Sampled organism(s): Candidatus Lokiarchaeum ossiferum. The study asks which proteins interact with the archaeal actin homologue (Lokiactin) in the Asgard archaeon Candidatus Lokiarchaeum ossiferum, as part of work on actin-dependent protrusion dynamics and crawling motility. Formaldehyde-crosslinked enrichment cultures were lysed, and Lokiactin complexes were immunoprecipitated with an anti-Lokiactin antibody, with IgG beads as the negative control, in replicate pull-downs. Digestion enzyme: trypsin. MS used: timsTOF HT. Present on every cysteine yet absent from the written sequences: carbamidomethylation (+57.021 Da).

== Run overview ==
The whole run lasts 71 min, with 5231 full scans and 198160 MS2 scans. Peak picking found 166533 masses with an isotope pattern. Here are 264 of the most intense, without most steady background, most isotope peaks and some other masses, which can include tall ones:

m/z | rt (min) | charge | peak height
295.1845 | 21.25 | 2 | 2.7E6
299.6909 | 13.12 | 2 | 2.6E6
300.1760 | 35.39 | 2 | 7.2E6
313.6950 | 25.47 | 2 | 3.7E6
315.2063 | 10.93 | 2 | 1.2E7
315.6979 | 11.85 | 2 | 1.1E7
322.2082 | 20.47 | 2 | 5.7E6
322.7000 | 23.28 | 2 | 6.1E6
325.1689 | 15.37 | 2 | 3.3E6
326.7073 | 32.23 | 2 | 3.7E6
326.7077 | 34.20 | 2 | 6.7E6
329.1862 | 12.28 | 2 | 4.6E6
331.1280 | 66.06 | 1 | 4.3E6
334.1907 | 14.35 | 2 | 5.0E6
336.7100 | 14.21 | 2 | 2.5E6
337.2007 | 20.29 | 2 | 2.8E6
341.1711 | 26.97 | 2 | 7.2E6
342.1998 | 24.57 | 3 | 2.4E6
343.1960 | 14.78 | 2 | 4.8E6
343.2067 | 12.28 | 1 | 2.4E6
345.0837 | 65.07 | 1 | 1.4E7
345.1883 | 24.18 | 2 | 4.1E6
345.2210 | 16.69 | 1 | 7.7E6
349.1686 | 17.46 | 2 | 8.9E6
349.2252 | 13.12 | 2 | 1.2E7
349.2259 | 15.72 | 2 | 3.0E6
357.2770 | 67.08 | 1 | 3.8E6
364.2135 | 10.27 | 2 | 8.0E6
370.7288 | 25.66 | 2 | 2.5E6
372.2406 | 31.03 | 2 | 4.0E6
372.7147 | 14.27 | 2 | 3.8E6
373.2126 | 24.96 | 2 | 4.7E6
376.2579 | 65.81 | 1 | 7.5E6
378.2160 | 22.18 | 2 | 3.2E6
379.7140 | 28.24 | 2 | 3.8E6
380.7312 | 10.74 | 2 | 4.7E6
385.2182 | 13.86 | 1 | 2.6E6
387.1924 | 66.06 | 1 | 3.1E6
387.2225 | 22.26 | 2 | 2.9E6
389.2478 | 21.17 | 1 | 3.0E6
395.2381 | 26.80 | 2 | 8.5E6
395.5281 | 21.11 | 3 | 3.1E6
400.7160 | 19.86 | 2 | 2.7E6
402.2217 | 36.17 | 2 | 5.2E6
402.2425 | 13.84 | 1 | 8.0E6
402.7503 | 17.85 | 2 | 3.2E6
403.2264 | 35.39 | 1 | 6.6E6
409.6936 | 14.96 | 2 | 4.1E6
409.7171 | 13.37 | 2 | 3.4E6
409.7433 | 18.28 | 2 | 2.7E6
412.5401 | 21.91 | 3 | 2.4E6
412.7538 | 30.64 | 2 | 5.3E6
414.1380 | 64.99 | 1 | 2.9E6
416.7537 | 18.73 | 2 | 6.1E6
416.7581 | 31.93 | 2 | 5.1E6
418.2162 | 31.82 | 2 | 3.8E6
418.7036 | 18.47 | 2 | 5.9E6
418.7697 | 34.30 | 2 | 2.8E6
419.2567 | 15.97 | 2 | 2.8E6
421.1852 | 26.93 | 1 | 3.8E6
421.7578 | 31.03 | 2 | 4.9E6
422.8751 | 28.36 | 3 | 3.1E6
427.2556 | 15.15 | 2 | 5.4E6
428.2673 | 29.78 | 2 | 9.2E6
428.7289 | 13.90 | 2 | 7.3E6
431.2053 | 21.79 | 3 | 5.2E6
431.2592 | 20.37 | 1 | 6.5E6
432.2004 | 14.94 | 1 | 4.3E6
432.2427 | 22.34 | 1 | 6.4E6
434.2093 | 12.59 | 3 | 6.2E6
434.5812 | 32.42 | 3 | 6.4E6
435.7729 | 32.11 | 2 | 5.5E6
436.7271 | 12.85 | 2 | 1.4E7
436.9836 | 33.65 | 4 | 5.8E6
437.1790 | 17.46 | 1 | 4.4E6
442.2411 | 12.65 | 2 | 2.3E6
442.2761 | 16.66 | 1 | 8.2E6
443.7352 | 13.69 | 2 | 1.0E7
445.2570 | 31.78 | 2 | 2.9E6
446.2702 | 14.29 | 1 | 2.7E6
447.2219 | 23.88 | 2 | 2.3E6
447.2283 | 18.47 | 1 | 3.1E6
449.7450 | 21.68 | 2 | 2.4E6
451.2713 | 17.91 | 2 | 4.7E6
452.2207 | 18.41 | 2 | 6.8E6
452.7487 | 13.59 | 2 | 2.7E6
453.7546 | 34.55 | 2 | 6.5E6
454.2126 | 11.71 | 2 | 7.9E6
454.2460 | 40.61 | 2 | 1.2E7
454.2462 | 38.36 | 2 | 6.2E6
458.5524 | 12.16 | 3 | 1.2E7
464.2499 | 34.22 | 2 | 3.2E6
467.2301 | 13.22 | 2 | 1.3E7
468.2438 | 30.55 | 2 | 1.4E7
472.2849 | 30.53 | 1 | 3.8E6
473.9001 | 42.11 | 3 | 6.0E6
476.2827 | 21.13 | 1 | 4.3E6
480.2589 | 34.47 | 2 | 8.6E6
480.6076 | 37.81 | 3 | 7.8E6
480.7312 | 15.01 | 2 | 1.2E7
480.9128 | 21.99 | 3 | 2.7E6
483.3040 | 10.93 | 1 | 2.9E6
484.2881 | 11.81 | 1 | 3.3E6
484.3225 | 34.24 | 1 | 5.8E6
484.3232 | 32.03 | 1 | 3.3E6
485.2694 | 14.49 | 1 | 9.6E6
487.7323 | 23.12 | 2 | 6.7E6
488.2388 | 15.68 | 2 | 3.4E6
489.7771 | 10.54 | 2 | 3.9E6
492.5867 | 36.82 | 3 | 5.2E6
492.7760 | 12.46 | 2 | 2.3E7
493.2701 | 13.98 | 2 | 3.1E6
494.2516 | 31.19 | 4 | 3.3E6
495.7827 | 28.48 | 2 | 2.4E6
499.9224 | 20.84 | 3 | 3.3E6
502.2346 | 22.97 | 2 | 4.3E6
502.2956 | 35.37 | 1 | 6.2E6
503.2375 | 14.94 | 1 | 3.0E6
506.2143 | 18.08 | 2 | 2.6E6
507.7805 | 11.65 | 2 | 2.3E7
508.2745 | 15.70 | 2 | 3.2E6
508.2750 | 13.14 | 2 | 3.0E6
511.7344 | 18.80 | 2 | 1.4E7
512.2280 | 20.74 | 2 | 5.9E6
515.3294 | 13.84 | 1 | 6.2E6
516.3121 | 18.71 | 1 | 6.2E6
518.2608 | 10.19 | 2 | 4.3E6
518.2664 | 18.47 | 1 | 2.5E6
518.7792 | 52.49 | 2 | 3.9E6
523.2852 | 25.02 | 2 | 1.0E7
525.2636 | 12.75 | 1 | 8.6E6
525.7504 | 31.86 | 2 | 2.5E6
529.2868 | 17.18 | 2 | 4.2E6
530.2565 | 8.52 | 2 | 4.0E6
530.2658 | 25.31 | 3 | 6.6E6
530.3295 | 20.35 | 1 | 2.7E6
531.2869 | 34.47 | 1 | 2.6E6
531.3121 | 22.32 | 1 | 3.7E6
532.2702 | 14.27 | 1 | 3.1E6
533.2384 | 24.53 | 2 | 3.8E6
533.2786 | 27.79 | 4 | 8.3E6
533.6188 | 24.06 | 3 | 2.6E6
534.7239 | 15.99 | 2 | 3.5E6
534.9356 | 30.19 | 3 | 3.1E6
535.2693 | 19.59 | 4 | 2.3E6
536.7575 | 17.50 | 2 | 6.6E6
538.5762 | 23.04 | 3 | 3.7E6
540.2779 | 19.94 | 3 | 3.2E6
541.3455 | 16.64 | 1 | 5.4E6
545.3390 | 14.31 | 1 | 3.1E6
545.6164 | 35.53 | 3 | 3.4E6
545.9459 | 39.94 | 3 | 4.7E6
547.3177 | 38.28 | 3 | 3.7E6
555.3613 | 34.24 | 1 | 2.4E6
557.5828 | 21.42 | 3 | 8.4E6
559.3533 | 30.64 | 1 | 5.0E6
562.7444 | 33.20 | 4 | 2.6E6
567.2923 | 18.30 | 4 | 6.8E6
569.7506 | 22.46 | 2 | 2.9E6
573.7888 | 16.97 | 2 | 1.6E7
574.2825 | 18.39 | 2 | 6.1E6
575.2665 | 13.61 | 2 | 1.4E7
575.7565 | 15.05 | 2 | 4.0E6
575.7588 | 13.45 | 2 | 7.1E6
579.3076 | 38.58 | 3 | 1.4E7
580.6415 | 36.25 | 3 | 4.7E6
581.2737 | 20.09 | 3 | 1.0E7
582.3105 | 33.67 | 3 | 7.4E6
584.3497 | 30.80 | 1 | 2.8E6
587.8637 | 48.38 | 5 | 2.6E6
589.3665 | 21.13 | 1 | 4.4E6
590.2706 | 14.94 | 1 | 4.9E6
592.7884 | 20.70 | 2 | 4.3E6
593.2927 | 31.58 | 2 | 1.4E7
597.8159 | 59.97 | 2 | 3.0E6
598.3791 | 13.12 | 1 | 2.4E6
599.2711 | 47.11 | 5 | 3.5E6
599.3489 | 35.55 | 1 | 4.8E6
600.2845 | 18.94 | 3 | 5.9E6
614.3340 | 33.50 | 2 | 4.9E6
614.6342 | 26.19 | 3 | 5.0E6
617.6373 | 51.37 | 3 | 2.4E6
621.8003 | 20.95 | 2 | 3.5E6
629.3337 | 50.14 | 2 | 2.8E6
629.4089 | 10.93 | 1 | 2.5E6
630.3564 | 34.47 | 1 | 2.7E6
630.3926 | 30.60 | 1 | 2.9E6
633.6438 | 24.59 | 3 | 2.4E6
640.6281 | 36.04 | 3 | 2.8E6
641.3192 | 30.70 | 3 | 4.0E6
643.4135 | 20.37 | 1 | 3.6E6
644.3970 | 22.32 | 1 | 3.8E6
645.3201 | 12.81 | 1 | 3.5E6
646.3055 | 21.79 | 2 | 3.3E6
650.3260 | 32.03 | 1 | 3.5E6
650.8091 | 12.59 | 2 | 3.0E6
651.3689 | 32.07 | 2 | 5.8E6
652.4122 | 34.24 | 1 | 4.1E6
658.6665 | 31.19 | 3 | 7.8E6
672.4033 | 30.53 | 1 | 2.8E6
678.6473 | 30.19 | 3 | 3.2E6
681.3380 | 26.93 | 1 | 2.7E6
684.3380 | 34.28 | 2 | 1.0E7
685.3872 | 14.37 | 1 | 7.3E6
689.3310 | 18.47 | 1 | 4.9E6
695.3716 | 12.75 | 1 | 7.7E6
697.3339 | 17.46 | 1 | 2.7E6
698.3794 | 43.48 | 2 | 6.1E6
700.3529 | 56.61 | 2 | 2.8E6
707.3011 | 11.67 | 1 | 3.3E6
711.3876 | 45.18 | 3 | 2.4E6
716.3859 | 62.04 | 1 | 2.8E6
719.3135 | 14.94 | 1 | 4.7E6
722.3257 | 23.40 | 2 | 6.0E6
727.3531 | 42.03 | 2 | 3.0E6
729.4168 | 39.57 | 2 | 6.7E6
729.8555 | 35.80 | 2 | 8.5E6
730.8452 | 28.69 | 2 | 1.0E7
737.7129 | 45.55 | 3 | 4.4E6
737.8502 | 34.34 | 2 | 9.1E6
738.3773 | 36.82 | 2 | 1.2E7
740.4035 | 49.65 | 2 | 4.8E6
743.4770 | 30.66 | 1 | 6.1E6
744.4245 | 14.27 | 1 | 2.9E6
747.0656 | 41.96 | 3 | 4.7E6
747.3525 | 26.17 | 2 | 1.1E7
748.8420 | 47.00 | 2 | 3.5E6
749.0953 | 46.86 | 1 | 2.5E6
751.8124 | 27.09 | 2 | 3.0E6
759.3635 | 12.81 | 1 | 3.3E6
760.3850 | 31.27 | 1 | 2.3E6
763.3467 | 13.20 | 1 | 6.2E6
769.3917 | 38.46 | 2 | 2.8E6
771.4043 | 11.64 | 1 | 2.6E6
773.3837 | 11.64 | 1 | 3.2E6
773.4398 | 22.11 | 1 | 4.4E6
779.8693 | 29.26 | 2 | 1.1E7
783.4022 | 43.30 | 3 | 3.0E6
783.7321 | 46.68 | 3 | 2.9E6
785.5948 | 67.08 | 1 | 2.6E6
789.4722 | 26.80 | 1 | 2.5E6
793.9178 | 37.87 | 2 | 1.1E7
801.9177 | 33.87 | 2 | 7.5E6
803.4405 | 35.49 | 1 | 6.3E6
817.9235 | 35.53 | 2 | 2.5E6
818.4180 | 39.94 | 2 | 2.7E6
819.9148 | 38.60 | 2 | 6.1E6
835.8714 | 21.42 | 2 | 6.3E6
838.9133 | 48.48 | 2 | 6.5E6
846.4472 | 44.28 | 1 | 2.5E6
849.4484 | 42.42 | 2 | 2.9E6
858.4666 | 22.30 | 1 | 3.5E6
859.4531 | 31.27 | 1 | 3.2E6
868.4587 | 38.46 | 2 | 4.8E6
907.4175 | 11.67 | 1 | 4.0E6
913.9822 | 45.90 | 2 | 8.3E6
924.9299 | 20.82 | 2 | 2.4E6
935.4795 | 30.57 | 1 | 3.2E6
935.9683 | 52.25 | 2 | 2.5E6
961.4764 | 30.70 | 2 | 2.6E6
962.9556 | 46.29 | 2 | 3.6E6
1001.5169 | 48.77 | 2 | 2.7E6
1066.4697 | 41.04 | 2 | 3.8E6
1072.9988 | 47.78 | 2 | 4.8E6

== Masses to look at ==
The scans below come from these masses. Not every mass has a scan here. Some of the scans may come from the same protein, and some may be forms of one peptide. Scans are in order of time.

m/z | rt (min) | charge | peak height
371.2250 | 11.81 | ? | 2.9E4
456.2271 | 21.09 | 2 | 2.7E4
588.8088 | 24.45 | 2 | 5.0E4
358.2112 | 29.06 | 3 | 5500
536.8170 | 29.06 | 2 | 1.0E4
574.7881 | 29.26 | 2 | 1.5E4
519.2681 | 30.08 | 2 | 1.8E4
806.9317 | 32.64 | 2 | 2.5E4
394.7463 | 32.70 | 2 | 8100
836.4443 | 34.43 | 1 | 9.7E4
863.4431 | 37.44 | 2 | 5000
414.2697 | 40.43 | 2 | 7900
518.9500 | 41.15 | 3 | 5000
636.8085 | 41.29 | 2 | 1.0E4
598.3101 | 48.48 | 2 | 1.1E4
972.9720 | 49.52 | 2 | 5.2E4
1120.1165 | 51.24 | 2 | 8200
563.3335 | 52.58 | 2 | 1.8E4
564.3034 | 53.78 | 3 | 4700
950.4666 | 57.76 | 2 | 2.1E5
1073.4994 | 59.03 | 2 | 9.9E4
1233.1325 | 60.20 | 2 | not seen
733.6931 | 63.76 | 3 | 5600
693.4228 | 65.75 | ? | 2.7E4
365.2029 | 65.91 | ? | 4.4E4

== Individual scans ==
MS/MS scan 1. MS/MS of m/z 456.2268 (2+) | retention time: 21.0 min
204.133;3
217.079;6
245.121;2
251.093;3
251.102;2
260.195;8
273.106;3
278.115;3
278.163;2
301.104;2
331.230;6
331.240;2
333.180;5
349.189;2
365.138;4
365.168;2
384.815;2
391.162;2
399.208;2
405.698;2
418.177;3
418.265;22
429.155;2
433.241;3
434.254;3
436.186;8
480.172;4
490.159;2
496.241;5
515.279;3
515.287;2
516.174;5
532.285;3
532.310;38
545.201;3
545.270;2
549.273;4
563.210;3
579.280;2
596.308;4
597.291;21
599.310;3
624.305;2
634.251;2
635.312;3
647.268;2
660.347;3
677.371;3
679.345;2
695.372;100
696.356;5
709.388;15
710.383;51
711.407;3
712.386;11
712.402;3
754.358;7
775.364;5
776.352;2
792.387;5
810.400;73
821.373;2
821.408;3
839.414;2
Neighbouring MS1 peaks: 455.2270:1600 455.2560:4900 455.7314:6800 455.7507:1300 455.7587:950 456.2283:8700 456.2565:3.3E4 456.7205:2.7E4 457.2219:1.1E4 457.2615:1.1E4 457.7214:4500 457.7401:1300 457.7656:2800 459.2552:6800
Candidate: TDYNSALK
Assignment confidence: confident, 99%
Assignments:
  695.372 y6
  810.400 y7
  532.310 y5
  418.265 y4
  260.195 y2
  331.230 y3
  217.079 b2
  792.387 y7-H2O
  480.172 internal DYNS
  515.279 y5-NH3
  677.371 y6-H2O
  563.210 b5-H2O
  634.251 b6-H2O
  405.698 y7 2+

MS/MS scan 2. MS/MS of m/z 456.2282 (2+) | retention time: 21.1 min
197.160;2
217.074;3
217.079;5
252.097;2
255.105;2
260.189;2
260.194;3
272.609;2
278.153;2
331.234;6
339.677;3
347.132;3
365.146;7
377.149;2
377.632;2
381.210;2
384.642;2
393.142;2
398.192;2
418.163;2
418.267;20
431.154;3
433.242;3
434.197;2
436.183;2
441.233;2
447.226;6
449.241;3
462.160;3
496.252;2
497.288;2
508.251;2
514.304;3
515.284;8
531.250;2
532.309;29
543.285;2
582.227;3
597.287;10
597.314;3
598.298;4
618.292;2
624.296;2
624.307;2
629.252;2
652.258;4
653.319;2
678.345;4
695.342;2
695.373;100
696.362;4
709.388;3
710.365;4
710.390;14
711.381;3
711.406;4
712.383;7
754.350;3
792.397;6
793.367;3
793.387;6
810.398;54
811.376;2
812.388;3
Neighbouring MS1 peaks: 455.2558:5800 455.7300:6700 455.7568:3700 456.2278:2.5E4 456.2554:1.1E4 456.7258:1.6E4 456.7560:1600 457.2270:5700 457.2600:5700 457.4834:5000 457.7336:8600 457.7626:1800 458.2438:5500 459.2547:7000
The same precursor as scan 1 and at about the same time. Recurring here: that scan's y2, y3, y4, y5, y6 and y7.
Candidate: TDYNSALK
Assignment confidence: confident, 99%
Assignments:
  695.373 y6
  810.398 y7
  532.309 y5
  418.267 y4
  515.284 y5-NH3
  365.146 internal YNS
  331.234 y3
  447.226 parent-H2O 2+
  652.258 b6
  678.345 y6-NH3
  793.367 y7-NH3
  260.194 y2
  514.304 y5-H2O
  339.677 y6-NH3 2+
  436.183 internal YNSA
  393.142 internal DYN

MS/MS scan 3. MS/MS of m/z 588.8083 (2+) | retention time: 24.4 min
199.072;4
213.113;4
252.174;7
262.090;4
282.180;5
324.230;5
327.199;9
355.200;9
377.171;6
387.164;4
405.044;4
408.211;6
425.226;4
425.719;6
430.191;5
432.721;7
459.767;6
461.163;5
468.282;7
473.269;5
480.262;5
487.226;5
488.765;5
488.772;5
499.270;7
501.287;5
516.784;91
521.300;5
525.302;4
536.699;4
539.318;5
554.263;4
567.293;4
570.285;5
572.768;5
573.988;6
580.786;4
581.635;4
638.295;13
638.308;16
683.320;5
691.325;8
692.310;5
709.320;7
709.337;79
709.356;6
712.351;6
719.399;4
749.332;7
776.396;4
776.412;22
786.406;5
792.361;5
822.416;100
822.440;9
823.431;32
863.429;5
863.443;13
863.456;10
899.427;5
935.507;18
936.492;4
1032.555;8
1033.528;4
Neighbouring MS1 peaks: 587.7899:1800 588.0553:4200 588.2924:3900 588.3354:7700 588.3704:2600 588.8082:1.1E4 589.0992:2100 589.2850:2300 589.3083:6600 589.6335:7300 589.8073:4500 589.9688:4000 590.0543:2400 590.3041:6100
Candidate: GSPIIATESSSK
Assignment confidence: confident, 99%
Assignments:
  822.416 y8
  516.784 y10 2+
  709.337 y7
  935.507 y9
  638.295 y6
  355.200 b4
  691.325 y7-H2O
  1032.555 y10
  468.282 b5
  408.211 y4
  324.230 internal PII
  539.318 b6
  692.310 y7-NH3
  521.300 b6-H2O

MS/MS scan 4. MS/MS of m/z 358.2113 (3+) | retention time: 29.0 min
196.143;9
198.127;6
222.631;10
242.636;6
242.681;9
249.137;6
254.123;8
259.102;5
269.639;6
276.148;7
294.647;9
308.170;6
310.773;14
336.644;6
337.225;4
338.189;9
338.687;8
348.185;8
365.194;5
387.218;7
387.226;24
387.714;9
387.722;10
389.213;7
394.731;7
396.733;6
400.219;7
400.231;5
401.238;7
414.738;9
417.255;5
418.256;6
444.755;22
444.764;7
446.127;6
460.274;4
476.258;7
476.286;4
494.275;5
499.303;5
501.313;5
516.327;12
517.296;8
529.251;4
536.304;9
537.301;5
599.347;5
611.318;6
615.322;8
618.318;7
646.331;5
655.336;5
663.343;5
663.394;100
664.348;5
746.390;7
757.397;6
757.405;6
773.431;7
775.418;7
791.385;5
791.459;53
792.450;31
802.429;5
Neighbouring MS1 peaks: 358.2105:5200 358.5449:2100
Candidate: ALPQFVNRK
Assignment confidence: confident, 99%
Assignments:
  663.394 y5
  791.459 y6
  444.755 y7 2+
  516.327 y4
  387.714 y6-NH3 2+
  417.255 y3
  499.303 y4-NH3
  400.231 y3-NH3

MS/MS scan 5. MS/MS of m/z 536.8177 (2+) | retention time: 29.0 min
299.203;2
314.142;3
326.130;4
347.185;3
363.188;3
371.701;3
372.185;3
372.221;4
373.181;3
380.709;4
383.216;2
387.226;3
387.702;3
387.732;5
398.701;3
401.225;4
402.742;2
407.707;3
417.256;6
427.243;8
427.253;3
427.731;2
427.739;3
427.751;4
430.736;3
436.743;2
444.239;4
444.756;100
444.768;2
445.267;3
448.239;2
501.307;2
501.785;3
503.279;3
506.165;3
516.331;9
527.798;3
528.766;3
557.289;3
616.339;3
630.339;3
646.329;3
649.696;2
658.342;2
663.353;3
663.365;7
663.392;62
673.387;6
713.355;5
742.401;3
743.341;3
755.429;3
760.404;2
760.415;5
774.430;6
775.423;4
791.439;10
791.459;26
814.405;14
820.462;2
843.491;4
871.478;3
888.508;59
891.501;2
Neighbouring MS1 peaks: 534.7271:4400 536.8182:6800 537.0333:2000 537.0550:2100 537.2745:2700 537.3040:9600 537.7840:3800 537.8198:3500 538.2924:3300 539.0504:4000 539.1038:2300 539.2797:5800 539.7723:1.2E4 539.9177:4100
The same neutral mass as scan 4, in a different charge state and at about the same time. Recurring here: scan 4's y3, y4, y5, y6 and y7 2+.
Candidate: ALPQFVNRK
Assignment confidence: confident, 99%
Assignments:
  444.756 y7 2+
  663.392 y5
  888.508 y7
  791.459 y6
  516.331 y4
  774.430 y6-NH3
  417.256 y3
  742.401 internal PQFVNR
  871.478 y7-NH3
  501.307 y8 2+

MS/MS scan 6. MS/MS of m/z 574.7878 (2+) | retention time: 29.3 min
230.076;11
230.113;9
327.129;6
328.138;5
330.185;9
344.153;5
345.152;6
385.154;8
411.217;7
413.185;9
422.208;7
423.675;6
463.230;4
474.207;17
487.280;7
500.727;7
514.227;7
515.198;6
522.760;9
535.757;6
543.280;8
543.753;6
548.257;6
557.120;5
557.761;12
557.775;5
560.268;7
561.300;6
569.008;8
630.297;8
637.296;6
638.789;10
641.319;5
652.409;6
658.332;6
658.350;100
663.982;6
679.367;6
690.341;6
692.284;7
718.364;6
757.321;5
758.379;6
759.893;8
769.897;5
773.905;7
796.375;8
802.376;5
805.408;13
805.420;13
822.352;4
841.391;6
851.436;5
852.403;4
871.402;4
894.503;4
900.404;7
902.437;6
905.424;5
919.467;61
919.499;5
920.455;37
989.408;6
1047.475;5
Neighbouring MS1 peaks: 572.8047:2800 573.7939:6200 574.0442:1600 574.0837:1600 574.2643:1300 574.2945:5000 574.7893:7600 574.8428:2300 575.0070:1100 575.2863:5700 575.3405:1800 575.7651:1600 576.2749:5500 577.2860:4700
Candidate: TQNFPGEISR
Assignment confidence: fairly confident, 90%
Assignments:
  658.350 y6
  919.467 y8
  805.420 y7
  230.113 b2
  543.280 y5-H2O
  327.129 b3-NH3
  561.300 y5
  902.437 y8-NH3
  344.153 b3
  757.321 b7-NH3
  641.319 y6-NH3

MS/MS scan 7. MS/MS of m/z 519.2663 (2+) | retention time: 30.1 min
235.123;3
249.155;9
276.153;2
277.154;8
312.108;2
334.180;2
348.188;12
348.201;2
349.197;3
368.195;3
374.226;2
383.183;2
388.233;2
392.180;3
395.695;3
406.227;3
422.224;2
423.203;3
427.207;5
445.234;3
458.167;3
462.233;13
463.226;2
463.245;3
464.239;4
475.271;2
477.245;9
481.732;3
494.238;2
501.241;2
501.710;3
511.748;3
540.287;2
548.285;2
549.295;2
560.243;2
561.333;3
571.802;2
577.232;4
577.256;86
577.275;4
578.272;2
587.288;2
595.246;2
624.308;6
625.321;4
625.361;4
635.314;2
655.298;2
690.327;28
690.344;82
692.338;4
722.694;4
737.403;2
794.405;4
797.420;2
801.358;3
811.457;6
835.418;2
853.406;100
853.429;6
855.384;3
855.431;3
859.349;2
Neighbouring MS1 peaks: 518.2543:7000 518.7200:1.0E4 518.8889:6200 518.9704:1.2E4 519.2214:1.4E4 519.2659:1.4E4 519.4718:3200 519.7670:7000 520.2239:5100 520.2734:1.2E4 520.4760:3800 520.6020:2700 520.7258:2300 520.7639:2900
Candidate: ALYIDETGR
Assignment confidence: fairly confident, 95%
Assignments:
  853.406 y7
  577.256 y5
  690.344 y6
  462.233 y4
  348.188 b3
  277.154 internal LY
  427.207 y7 2+
  392.180 internal YID

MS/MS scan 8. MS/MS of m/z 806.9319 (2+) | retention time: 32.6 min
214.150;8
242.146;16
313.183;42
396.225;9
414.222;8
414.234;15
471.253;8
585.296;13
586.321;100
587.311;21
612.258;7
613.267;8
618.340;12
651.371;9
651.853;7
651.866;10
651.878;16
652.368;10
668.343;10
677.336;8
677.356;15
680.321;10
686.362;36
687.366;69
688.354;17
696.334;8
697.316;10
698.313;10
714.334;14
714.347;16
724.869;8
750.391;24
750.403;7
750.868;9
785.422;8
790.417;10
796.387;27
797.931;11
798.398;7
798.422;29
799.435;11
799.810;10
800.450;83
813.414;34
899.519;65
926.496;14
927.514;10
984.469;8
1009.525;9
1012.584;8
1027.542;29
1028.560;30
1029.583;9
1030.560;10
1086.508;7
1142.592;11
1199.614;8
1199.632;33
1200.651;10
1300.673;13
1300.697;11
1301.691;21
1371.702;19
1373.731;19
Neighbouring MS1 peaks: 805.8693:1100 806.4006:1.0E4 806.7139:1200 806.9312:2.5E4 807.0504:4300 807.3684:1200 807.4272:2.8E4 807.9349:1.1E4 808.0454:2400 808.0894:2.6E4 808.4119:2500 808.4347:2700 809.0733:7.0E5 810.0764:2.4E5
Candidate: IQATGNEVLTPEAAAK
Assignment confidence: confident, 99%
Assignments:
  586.321 y6
  800.450 y8
  687.366 y7
  899.519 y9
  313.183 b3
  686.362 y14 2+
  813.414 b8
  1199.632 y12
  1028.560 y10
  798.422 parent-NH3 2+
  1027.542 b10
  796.387 b8-NH3
  750.391 y15 2+
  1371.702 y14
  714.347 b7
  242.146 b2
  677.356 y14-H2O 2+
  414.234 b4
  926.496 b9
  585.296 b6
  1300.673 y13
  797.931 parent-H2O 2+
  1142.592 y11
  697.316 b7-NH3
  1009.525 b10-H2O
  396.225 b4-H2O
  471.253 b5
  696.334 b7-H2O

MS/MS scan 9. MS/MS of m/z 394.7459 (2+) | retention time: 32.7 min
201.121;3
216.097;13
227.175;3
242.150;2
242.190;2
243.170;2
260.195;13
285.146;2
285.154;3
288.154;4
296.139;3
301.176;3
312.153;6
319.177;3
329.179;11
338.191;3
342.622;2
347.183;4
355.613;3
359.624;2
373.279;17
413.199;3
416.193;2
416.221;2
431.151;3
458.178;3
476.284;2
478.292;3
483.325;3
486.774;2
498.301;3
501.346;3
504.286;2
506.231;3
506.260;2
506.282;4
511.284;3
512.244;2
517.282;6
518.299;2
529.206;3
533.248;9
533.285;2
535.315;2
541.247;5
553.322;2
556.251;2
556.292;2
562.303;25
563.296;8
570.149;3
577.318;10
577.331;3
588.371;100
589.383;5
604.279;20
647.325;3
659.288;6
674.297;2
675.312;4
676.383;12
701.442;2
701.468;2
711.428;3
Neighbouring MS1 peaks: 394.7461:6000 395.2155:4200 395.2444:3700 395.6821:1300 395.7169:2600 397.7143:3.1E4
Candidate: SISQILK
Assignment confidence: fairly confident, 90%
Assignments:
  588.371 y5
  373.279 y3
  260.195 y2
  329.179 internal ISQ
  288.154 b3
  511.284 b5-H2O
  501.346 y4
  483.325 y4-H2O
  201.121 b2
  416.221 b4
  243.170 y2-NH3
  701.468 y6

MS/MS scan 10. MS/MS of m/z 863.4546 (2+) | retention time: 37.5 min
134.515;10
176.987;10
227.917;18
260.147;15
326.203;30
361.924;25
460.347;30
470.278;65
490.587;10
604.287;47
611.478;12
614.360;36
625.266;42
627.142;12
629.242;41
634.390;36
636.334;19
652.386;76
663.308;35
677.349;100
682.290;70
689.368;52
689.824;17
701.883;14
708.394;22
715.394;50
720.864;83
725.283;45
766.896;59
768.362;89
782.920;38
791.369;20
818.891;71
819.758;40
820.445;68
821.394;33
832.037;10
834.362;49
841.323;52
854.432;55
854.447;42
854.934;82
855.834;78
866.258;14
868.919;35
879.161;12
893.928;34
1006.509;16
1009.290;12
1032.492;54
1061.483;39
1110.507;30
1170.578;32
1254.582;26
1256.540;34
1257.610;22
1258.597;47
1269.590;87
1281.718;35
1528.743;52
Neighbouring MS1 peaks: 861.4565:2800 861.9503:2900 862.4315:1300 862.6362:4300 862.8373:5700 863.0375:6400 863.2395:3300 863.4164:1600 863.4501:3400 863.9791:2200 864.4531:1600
Candidate: unknown

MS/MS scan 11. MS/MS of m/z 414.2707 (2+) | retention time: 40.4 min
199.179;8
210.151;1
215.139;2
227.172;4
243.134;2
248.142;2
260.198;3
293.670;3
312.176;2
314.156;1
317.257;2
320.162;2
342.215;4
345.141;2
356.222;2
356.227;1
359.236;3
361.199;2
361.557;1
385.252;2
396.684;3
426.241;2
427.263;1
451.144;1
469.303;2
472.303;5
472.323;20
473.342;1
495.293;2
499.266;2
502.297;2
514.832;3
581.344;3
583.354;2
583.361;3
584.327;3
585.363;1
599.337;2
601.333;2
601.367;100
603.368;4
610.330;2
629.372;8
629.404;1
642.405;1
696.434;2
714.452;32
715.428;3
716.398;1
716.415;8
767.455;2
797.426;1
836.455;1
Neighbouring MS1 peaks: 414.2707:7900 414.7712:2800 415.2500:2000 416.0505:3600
Candidate: IIEILAR
Assignment confidence: fairly confident, 90%
Assignments:
  601.367 y5
  714.452 y6
  472.323 y4
  199.179 a2
  342.215 y3-NH3
  227.172 b2
  359.236 y3
  356.222 b3
  243.134 internal IE
  215.139 internal IE-CO
  696.434 y6-H2O
  469.303 b4
  583.354 y5-H2O

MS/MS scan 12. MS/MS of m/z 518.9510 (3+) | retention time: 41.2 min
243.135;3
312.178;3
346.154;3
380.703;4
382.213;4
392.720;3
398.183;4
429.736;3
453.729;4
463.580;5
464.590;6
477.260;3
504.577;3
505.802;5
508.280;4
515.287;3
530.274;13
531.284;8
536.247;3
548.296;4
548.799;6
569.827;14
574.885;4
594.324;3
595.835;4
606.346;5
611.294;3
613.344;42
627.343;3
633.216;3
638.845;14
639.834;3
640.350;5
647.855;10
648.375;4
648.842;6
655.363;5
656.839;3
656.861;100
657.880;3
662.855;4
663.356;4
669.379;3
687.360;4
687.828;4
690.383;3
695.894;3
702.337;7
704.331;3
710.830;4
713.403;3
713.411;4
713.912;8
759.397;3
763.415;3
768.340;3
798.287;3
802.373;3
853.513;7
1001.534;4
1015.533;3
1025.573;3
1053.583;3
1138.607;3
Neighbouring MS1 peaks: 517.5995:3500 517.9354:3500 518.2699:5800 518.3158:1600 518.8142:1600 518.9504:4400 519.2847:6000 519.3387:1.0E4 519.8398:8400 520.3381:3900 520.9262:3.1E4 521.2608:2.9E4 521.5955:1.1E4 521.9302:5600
Candidate: (ac)-SLSSERPIIFAHR
Assignment confidence: confident, 99%
Assignments:
  656.861 y11 2+
  613.344 y10 2+
  569.827 y9 2+
  530.274 y4
  647.855 y11-H2O 2+
  702.337 b6
  853.513 y7
  243.135 b2
  1025.573 b9
  713.403 y12 2+
  312.178 y2

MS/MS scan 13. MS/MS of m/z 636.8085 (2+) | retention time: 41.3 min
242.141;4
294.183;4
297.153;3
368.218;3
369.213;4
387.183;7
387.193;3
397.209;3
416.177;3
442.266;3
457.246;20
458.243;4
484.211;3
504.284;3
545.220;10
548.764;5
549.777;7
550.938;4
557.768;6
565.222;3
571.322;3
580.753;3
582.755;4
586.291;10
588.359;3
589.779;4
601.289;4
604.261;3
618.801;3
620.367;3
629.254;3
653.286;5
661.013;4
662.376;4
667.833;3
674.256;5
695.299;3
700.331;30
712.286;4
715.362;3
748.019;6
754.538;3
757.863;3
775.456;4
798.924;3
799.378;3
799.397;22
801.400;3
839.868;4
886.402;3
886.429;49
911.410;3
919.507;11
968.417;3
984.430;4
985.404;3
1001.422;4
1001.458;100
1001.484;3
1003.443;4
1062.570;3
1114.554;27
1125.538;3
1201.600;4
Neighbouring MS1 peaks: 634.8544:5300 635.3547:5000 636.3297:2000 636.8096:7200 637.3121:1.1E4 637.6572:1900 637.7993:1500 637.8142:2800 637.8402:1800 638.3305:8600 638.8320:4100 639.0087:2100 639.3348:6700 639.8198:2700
Candidate: ASIDSVNEYFK
Assignment confidence: confident, 99%
Assignments:
  1001.458 y8
  886.429 y7
  700.331 y5
  1114.554 y9
  799.397 y6
  457.246 y3
  586.291 y4
  387.183 b4
  557.768 y9 2+
  548.764 y9-H2O 2+
  601.289 y10 2+
  294.183 y2
  984.430 y8-NH3
  416.177 internal DSVN

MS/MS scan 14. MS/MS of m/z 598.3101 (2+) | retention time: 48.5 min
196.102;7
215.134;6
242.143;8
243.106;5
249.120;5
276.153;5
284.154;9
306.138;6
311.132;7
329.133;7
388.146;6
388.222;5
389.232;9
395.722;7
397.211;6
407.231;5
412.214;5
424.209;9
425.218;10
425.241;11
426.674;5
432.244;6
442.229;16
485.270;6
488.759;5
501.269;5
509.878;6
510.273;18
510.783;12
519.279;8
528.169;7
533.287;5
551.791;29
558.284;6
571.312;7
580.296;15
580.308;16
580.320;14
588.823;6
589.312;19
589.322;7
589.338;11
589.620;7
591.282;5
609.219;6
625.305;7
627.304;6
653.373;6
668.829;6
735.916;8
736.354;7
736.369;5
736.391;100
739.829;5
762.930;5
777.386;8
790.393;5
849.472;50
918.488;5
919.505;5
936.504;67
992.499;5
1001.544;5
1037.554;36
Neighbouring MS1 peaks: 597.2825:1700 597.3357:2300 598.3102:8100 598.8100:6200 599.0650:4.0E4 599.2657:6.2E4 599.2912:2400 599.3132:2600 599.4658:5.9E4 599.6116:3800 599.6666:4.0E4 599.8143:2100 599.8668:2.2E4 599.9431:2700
Candidate: GTTSLFEALEK
Assignment confidence: confident, 99%
Assignments:
  736.391 y6
  936.504 y8
  849.472 y7
  1037.554 y9
  589.312 parent-H2O 2+
  510.273 y9-H2O 2+
  442.229 b5-H2O
  425.241 y7 2+
  519.279 y9 2+
  736.354 b7
  571.312 y5-H2O
  589.322 y5
  918.488 y8-H2O
  276.153 y2

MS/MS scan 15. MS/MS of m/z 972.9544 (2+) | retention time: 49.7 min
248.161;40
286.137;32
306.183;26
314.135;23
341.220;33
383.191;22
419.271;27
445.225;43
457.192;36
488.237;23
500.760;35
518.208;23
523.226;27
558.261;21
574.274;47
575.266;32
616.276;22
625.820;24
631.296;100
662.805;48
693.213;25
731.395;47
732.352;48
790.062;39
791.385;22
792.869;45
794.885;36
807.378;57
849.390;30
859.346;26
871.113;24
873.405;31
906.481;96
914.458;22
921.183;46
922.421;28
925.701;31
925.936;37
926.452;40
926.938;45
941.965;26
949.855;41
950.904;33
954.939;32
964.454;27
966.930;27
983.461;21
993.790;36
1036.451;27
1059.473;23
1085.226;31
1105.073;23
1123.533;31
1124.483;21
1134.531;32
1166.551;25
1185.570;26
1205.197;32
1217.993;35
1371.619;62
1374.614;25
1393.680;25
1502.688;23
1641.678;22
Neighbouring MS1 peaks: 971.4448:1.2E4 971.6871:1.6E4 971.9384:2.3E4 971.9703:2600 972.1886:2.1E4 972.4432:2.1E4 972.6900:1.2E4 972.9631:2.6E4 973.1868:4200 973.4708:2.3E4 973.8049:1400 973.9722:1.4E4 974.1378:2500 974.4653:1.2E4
Candidate: TTEIEGMDYQDIMIGTK
Assignment confidence: fairly confident, 90%
Assignments:
  631.296 b6
  1371.619 y12
  807.378 y14 2+
  574.274 b5
  445.225 b4
  248.161 y2
  922.421 y16 2+
  964.454 parent-NH3 2+
  859.346 b8-H2O
  1166.551 y10-NH3
  314.135 b3-H2O

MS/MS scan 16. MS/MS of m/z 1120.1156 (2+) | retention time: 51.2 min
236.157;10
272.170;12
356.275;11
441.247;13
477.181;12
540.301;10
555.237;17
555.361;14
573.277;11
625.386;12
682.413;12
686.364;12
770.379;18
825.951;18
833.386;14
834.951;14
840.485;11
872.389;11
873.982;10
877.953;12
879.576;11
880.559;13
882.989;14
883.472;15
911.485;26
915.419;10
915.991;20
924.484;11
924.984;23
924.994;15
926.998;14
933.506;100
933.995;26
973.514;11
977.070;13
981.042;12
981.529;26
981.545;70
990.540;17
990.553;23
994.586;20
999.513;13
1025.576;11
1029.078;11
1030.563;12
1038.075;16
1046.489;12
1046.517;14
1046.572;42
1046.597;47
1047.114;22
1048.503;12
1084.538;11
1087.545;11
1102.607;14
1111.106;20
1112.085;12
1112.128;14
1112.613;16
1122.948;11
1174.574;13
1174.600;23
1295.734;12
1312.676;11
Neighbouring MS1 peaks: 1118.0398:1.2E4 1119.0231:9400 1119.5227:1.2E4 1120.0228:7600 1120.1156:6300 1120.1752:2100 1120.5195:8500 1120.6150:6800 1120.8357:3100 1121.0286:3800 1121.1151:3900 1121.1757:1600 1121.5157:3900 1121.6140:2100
Candidate: ILKPNTVLDAQTLNENTIIE
Assignment confidence: fairly confident, 90%
Assignments:
  933.506 b17 2+
  1046.597 b19 2+
  981.529 b18-NH3 2+
  924.984 b17-NH3 2+
  1174.600 y10
  1111.106 parent-H2O 2+
  994.586 b9
  825.951 b15 2+
  1038.075 b19-NH3 2+
  924.994 b17-H2O 2+ isotope
  882.989 b16 2+
  1046.517 y9
  441.247 internal KPNT
  981.042 b18-H2O 2+
  879.576 b8
  924.484 b17-H2O 2+
  873.982 b16-H2O 2+

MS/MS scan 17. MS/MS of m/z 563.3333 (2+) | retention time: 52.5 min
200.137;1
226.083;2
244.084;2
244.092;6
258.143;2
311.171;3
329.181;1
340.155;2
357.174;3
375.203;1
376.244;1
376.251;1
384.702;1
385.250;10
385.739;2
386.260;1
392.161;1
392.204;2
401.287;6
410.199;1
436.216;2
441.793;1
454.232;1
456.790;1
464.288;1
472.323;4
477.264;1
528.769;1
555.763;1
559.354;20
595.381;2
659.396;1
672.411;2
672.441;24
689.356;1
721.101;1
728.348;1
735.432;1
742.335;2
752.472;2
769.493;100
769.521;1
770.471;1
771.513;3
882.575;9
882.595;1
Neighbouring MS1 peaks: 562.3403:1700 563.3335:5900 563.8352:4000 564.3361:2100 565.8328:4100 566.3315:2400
Candidate: ENLPLSALIR
Assignment confidence: confident, 99%
Assignments:
  769.493 y7
  672.441 y6
  559.354 y5
  385.250 y7 2+
  882.575 y8
  401.287 y3
  244.092 b2
  472.323 y4
  357.174 b3
  752.472 y7-NH3
  436.216 b4-H2O
  226.083 b2-H2O
  340.155 b3-NH3
  595.381 internal PLSALI
  441.793 y8 2+
  454.232 b4
  329.181 a3
  376.244 y7-H2O 2+

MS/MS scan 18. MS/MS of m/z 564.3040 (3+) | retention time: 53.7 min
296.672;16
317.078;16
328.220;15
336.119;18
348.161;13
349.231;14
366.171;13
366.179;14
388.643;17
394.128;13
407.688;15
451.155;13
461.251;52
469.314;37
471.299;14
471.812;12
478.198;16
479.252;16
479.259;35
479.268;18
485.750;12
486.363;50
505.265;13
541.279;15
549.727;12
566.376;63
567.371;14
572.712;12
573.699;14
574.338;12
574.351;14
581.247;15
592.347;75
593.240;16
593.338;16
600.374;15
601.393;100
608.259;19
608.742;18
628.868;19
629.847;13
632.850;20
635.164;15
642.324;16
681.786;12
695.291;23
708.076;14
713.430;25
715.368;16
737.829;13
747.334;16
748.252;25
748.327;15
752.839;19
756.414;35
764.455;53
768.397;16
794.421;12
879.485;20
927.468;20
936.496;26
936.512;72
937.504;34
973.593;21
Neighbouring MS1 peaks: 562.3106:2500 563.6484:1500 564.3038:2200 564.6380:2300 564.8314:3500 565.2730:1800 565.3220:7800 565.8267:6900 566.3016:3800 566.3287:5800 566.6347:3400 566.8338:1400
Candidate: EVHLIYGDYDLIIK
Assignment confidence: confident, 99%
Assignments:
  601.393 y5
  592.347 b5
  764.455 y6
  461.251 b4-H2O
  486.363 y4
  479.259 b4
  936.496 y8
  927.468 b8
  879.485 y7
  336.119 internal YGD
  296.672 b5 2+
  541.279 y9-H2O 2+
  366.179 b3
  394.128 internal DYD
  348.161 b3-H2O
  505.265 internal YDLI
  794.421 b7-H2O
  574.338 b5-H2O

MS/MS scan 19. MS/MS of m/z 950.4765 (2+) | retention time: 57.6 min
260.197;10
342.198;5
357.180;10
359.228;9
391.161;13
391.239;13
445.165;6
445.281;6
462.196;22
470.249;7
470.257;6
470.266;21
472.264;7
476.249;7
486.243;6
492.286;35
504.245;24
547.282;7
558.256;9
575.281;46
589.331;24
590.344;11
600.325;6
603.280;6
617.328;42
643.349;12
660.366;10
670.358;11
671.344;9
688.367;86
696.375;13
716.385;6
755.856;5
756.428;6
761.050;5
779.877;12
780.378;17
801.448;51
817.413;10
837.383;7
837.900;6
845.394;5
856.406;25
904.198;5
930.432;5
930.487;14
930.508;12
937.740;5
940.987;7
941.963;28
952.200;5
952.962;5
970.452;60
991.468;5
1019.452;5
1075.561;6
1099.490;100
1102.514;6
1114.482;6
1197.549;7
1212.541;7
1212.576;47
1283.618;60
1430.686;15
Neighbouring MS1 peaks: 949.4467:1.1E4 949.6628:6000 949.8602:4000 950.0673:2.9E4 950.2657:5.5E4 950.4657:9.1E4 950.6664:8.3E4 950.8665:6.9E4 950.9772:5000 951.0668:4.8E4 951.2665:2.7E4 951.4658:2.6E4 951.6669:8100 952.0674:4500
Candidate: ILDQFAIENCGFTMIK
Assignment confidence: confident, 99%
Assignments:
  1099.490 y9
  688.367 b6
  1283.618 y11
  970.452 y8
  801.448 b7
  1212.576 y10
  617.328 b5
  492.286 y4
  941.963 parent-NH3 2+
  856.406 y7
  589.331 a5
  504.245 internal LDQF
  462.196 internal DQFA
  780.378 y13 2+ isotope
  1430.686 y12
  930.487 b8
  696.375 y6
  391.161 internal DQF
  391.239 y3
  779.877 y13 2+
  670.358 b6-H2O
  357.180 internal LDQ
  260.197 y2
  671.344 b6-NH3
  837.383 y14 2+
  470.257 b4
  342.198 b3

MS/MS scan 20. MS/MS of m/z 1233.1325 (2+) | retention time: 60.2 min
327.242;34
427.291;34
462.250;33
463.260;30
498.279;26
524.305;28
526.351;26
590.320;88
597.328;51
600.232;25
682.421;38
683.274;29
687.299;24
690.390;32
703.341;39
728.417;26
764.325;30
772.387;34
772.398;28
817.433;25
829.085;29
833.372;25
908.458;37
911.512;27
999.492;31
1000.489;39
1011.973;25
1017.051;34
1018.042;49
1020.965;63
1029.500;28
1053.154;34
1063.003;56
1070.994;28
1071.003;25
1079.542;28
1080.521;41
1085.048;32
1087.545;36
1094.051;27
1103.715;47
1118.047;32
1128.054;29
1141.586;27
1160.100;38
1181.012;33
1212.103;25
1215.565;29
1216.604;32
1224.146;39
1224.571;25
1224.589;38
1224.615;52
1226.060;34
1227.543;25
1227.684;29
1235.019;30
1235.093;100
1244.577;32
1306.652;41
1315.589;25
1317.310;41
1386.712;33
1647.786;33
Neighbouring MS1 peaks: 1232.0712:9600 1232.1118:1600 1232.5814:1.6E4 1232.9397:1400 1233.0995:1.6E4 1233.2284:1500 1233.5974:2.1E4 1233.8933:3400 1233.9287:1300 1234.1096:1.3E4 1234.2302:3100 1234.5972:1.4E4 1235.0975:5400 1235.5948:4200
Candidate: VLLVTDSNSTENIFNEVQSIDK
Assignment confidence: leaning, 65%
Assignments:
  590.320 y5
  1020.965 y18 2+
  1224.615 parent-NH3 2+
  1306.652 y11
  427.291 internal LLVT
  1386.712 b13
  462.250 y4
  1118.047 y20-H2O 2+
  1079.542 y9
  1141.586 b11-H2O
  526.351 b5
  728.417 b7
  1011.973 y18-H2O 2+

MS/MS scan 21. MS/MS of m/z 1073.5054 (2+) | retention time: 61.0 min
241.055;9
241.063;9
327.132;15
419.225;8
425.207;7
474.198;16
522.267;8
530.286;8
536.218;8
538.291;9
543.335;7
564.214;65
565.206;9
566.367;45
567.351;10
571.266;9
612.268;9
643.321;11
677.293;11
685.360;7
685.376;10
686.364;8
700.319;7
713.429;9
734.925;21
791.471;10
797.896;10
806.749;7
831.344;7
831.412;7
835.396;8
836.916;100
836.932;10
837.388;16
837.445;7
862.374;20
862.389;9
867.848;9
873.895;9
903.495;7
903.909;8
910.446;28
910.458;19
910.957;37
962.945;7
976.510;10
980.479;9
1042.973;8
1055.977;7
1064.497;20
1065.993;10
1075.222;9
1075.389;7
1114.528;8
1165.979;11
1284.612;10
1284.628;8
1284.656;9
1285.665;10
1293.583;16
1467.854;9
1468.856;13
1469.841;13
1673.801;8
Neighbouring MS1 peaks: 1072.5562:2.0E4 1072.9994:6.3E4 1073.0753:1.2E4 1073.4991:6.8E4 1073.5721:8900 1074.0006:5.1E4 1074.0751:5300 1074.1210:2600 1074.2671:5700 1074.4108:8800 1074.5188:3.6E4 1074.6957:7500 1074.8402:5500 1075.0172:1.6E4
Candidate: YYFPQYGPFSDATFTTLK
Assignment confidence: tentative, 60%
Assignments:
  836.916 y15 2+
  910.446 y16 2+
  1064.497 parent-H2O 2+
  862.374 b6
  474.198 b3
  327.132 b2
  1285.665 y12 isotope
  571.266 b4
  1284.656 y12

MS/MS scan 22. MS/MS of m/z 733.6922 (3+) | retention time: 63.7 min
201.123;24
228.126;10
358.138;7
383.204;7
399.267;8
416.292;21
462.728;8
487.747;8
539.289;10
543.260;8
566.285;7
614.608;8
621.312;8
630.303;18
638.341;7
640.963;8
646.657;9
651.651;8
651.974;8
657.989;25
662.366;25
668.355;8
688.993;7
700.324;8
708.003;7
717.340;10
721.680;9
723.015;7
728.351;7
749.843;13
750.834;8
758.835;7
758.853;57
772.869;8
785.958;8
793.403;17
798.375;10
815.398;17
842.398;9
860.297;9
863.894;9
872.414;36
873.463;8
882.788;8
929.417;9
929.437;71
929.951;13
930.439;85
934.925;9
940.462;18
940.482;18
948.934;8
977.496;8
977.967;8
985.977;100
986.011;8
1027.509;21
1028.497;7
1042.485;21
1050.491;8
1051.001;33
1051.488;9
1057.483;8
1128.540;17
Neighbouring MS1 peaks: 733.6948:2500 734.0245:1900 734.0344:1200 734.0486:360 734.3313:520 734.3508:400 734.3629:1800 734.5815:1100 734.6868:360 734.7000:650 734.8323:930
Candidate: VELNNLQEMTSFMMDLRK
Assignment confidence: confident, 99%
Assignments:
  985.977 y16 2+
  929.437 y15 2+
  758.853 y12 2+
  872.414 y14 2+
  662.366 y5
  201.123 a2
  416.292 y3
  1027.509 y8
  630.303 y10 2+
  940.482 b8
  793.403 y6
  815.398 y13 2+
  1128.540 y9
  749.843 y12-H2O 2+
  863.894 y14-NH3 2+
  1050.491 y17 2+
  399.267 y3-NH3

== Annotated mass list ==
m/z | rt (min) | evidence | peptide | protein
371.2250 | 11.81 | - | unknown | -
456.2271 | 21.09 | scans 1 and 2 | TDYNSALK | -
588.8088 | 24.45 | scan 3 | GSPIIATESSSK | Phosphoglucomutase/phosphomannomutase (A0ABY6HW59)
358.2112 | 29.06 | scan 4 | ALPQFVNRK | Phosphoglucomutase/phosphomannomutase (A0ABY6HW59)
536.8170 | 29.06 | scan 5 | ALPQFVNRK | Phosphoglucomutase/phosphomannomutase (A0ABY6HW59)
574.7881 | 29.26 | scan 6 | TQNFPGEISR | Phosphoglucomutase/phosphomannomutase (A0ABY6HW59)
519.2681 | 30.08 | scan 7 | ALYIDETGR | Phosphoglucomutase/phosphomannomutase (A0ABY6HW59)
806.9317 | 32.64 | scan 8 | IQATGNEVLTPEAAAK | Phosphoglucomutase/phosphomannomutase (A0ABY6HW59)
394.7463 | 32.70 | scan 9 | SISQILK | rps15
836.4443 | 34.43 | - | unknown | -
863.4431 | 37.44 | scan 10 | unknown | -
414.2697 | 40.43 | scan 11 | IIEILAR | Phosphoglucomutase/phosphomannomutase (A0ABY6HW59)
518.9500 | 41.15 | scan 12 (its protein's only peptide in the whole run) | (ac)-SLSSERPIIFAHR | GP-PDE domain-containing protein (A0ABY6HUB6) (rests on one peptide)
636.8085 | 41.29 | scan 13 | ASIDSVNEYFK | Phosphoglucomutase/phosphomannomutase (A0ABY6HW59)
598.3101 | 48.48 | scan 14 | GTTSLFEALEK | VWFA domain-containing protein (A0ABY6HUH9)
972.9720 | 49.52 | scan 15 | TTEIEGMDYQDIMIGTK | Phosphoglucomutase/phosphomannomutase (A0ABY6HW59)
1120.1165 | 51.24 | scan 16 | ILKPNTVLDAQTLNENTIIE | Bifunctional protein GlmU (A0ABY6HZ72)
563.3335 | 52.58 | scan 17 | ENLPLSALIR | Phosphoglucomutase/phosphomannomutase (A0ABY6HW59)
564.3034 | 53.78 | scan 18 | EVHLIYGDYDLIIK | Transcription regulator AsnC/Lrp ligand binding domain-containing protein (A0ABY6HZC5)
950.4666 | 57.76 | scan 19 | ILDQFAIENCGFTMIK | Phosphoglucomutase/phosphomannomutase (A0ABY6HW59)
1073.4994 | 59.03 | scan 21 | YYFPQYGPFSDATFTTLK (uncertain) | Phosphoglucomutase/phosphomannomutase (A0ABY6HW59), if the peptide is right
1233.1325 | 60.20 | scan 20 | VLLVTDSNSTENIFNEVQSIDK (uncertain) | Transcription regulator AsnC/Lrp ligand binding domain-containing protein (A0ABY6HZC5), if the peptide is right
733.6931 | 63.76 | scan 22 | VELNNLQEMTSFMMDLRK | Transcription regulator AsnC/Lrp ligand binding domain-containing protein (A0ABY6HZC5)
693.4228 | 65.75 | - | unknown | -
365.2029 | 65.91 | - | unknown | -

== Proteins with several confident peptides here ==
- Scans 3, 4, 5, 6, 7, 8, 11, 13, 15, 17 and 19: 10 peptides of Phosphoglucomutase/phosphomannomutase (NEF87_004030, A0ABY6HW59). These scans cover residues 16-31, 125-135, 163-171, 251-259, 282-319, 354-370 and 402-418 of its 465 residues. Scan 21 may belong here too.
- Scans 18 and 22: 2 peptides of Transcription regulator AsnC/Lrp ligand binding domain-containing protein (NEF87_005023, A0ABY6HZC5). These scans cover residues 35-66 of its 81 residues. Scan 20 may belong here too.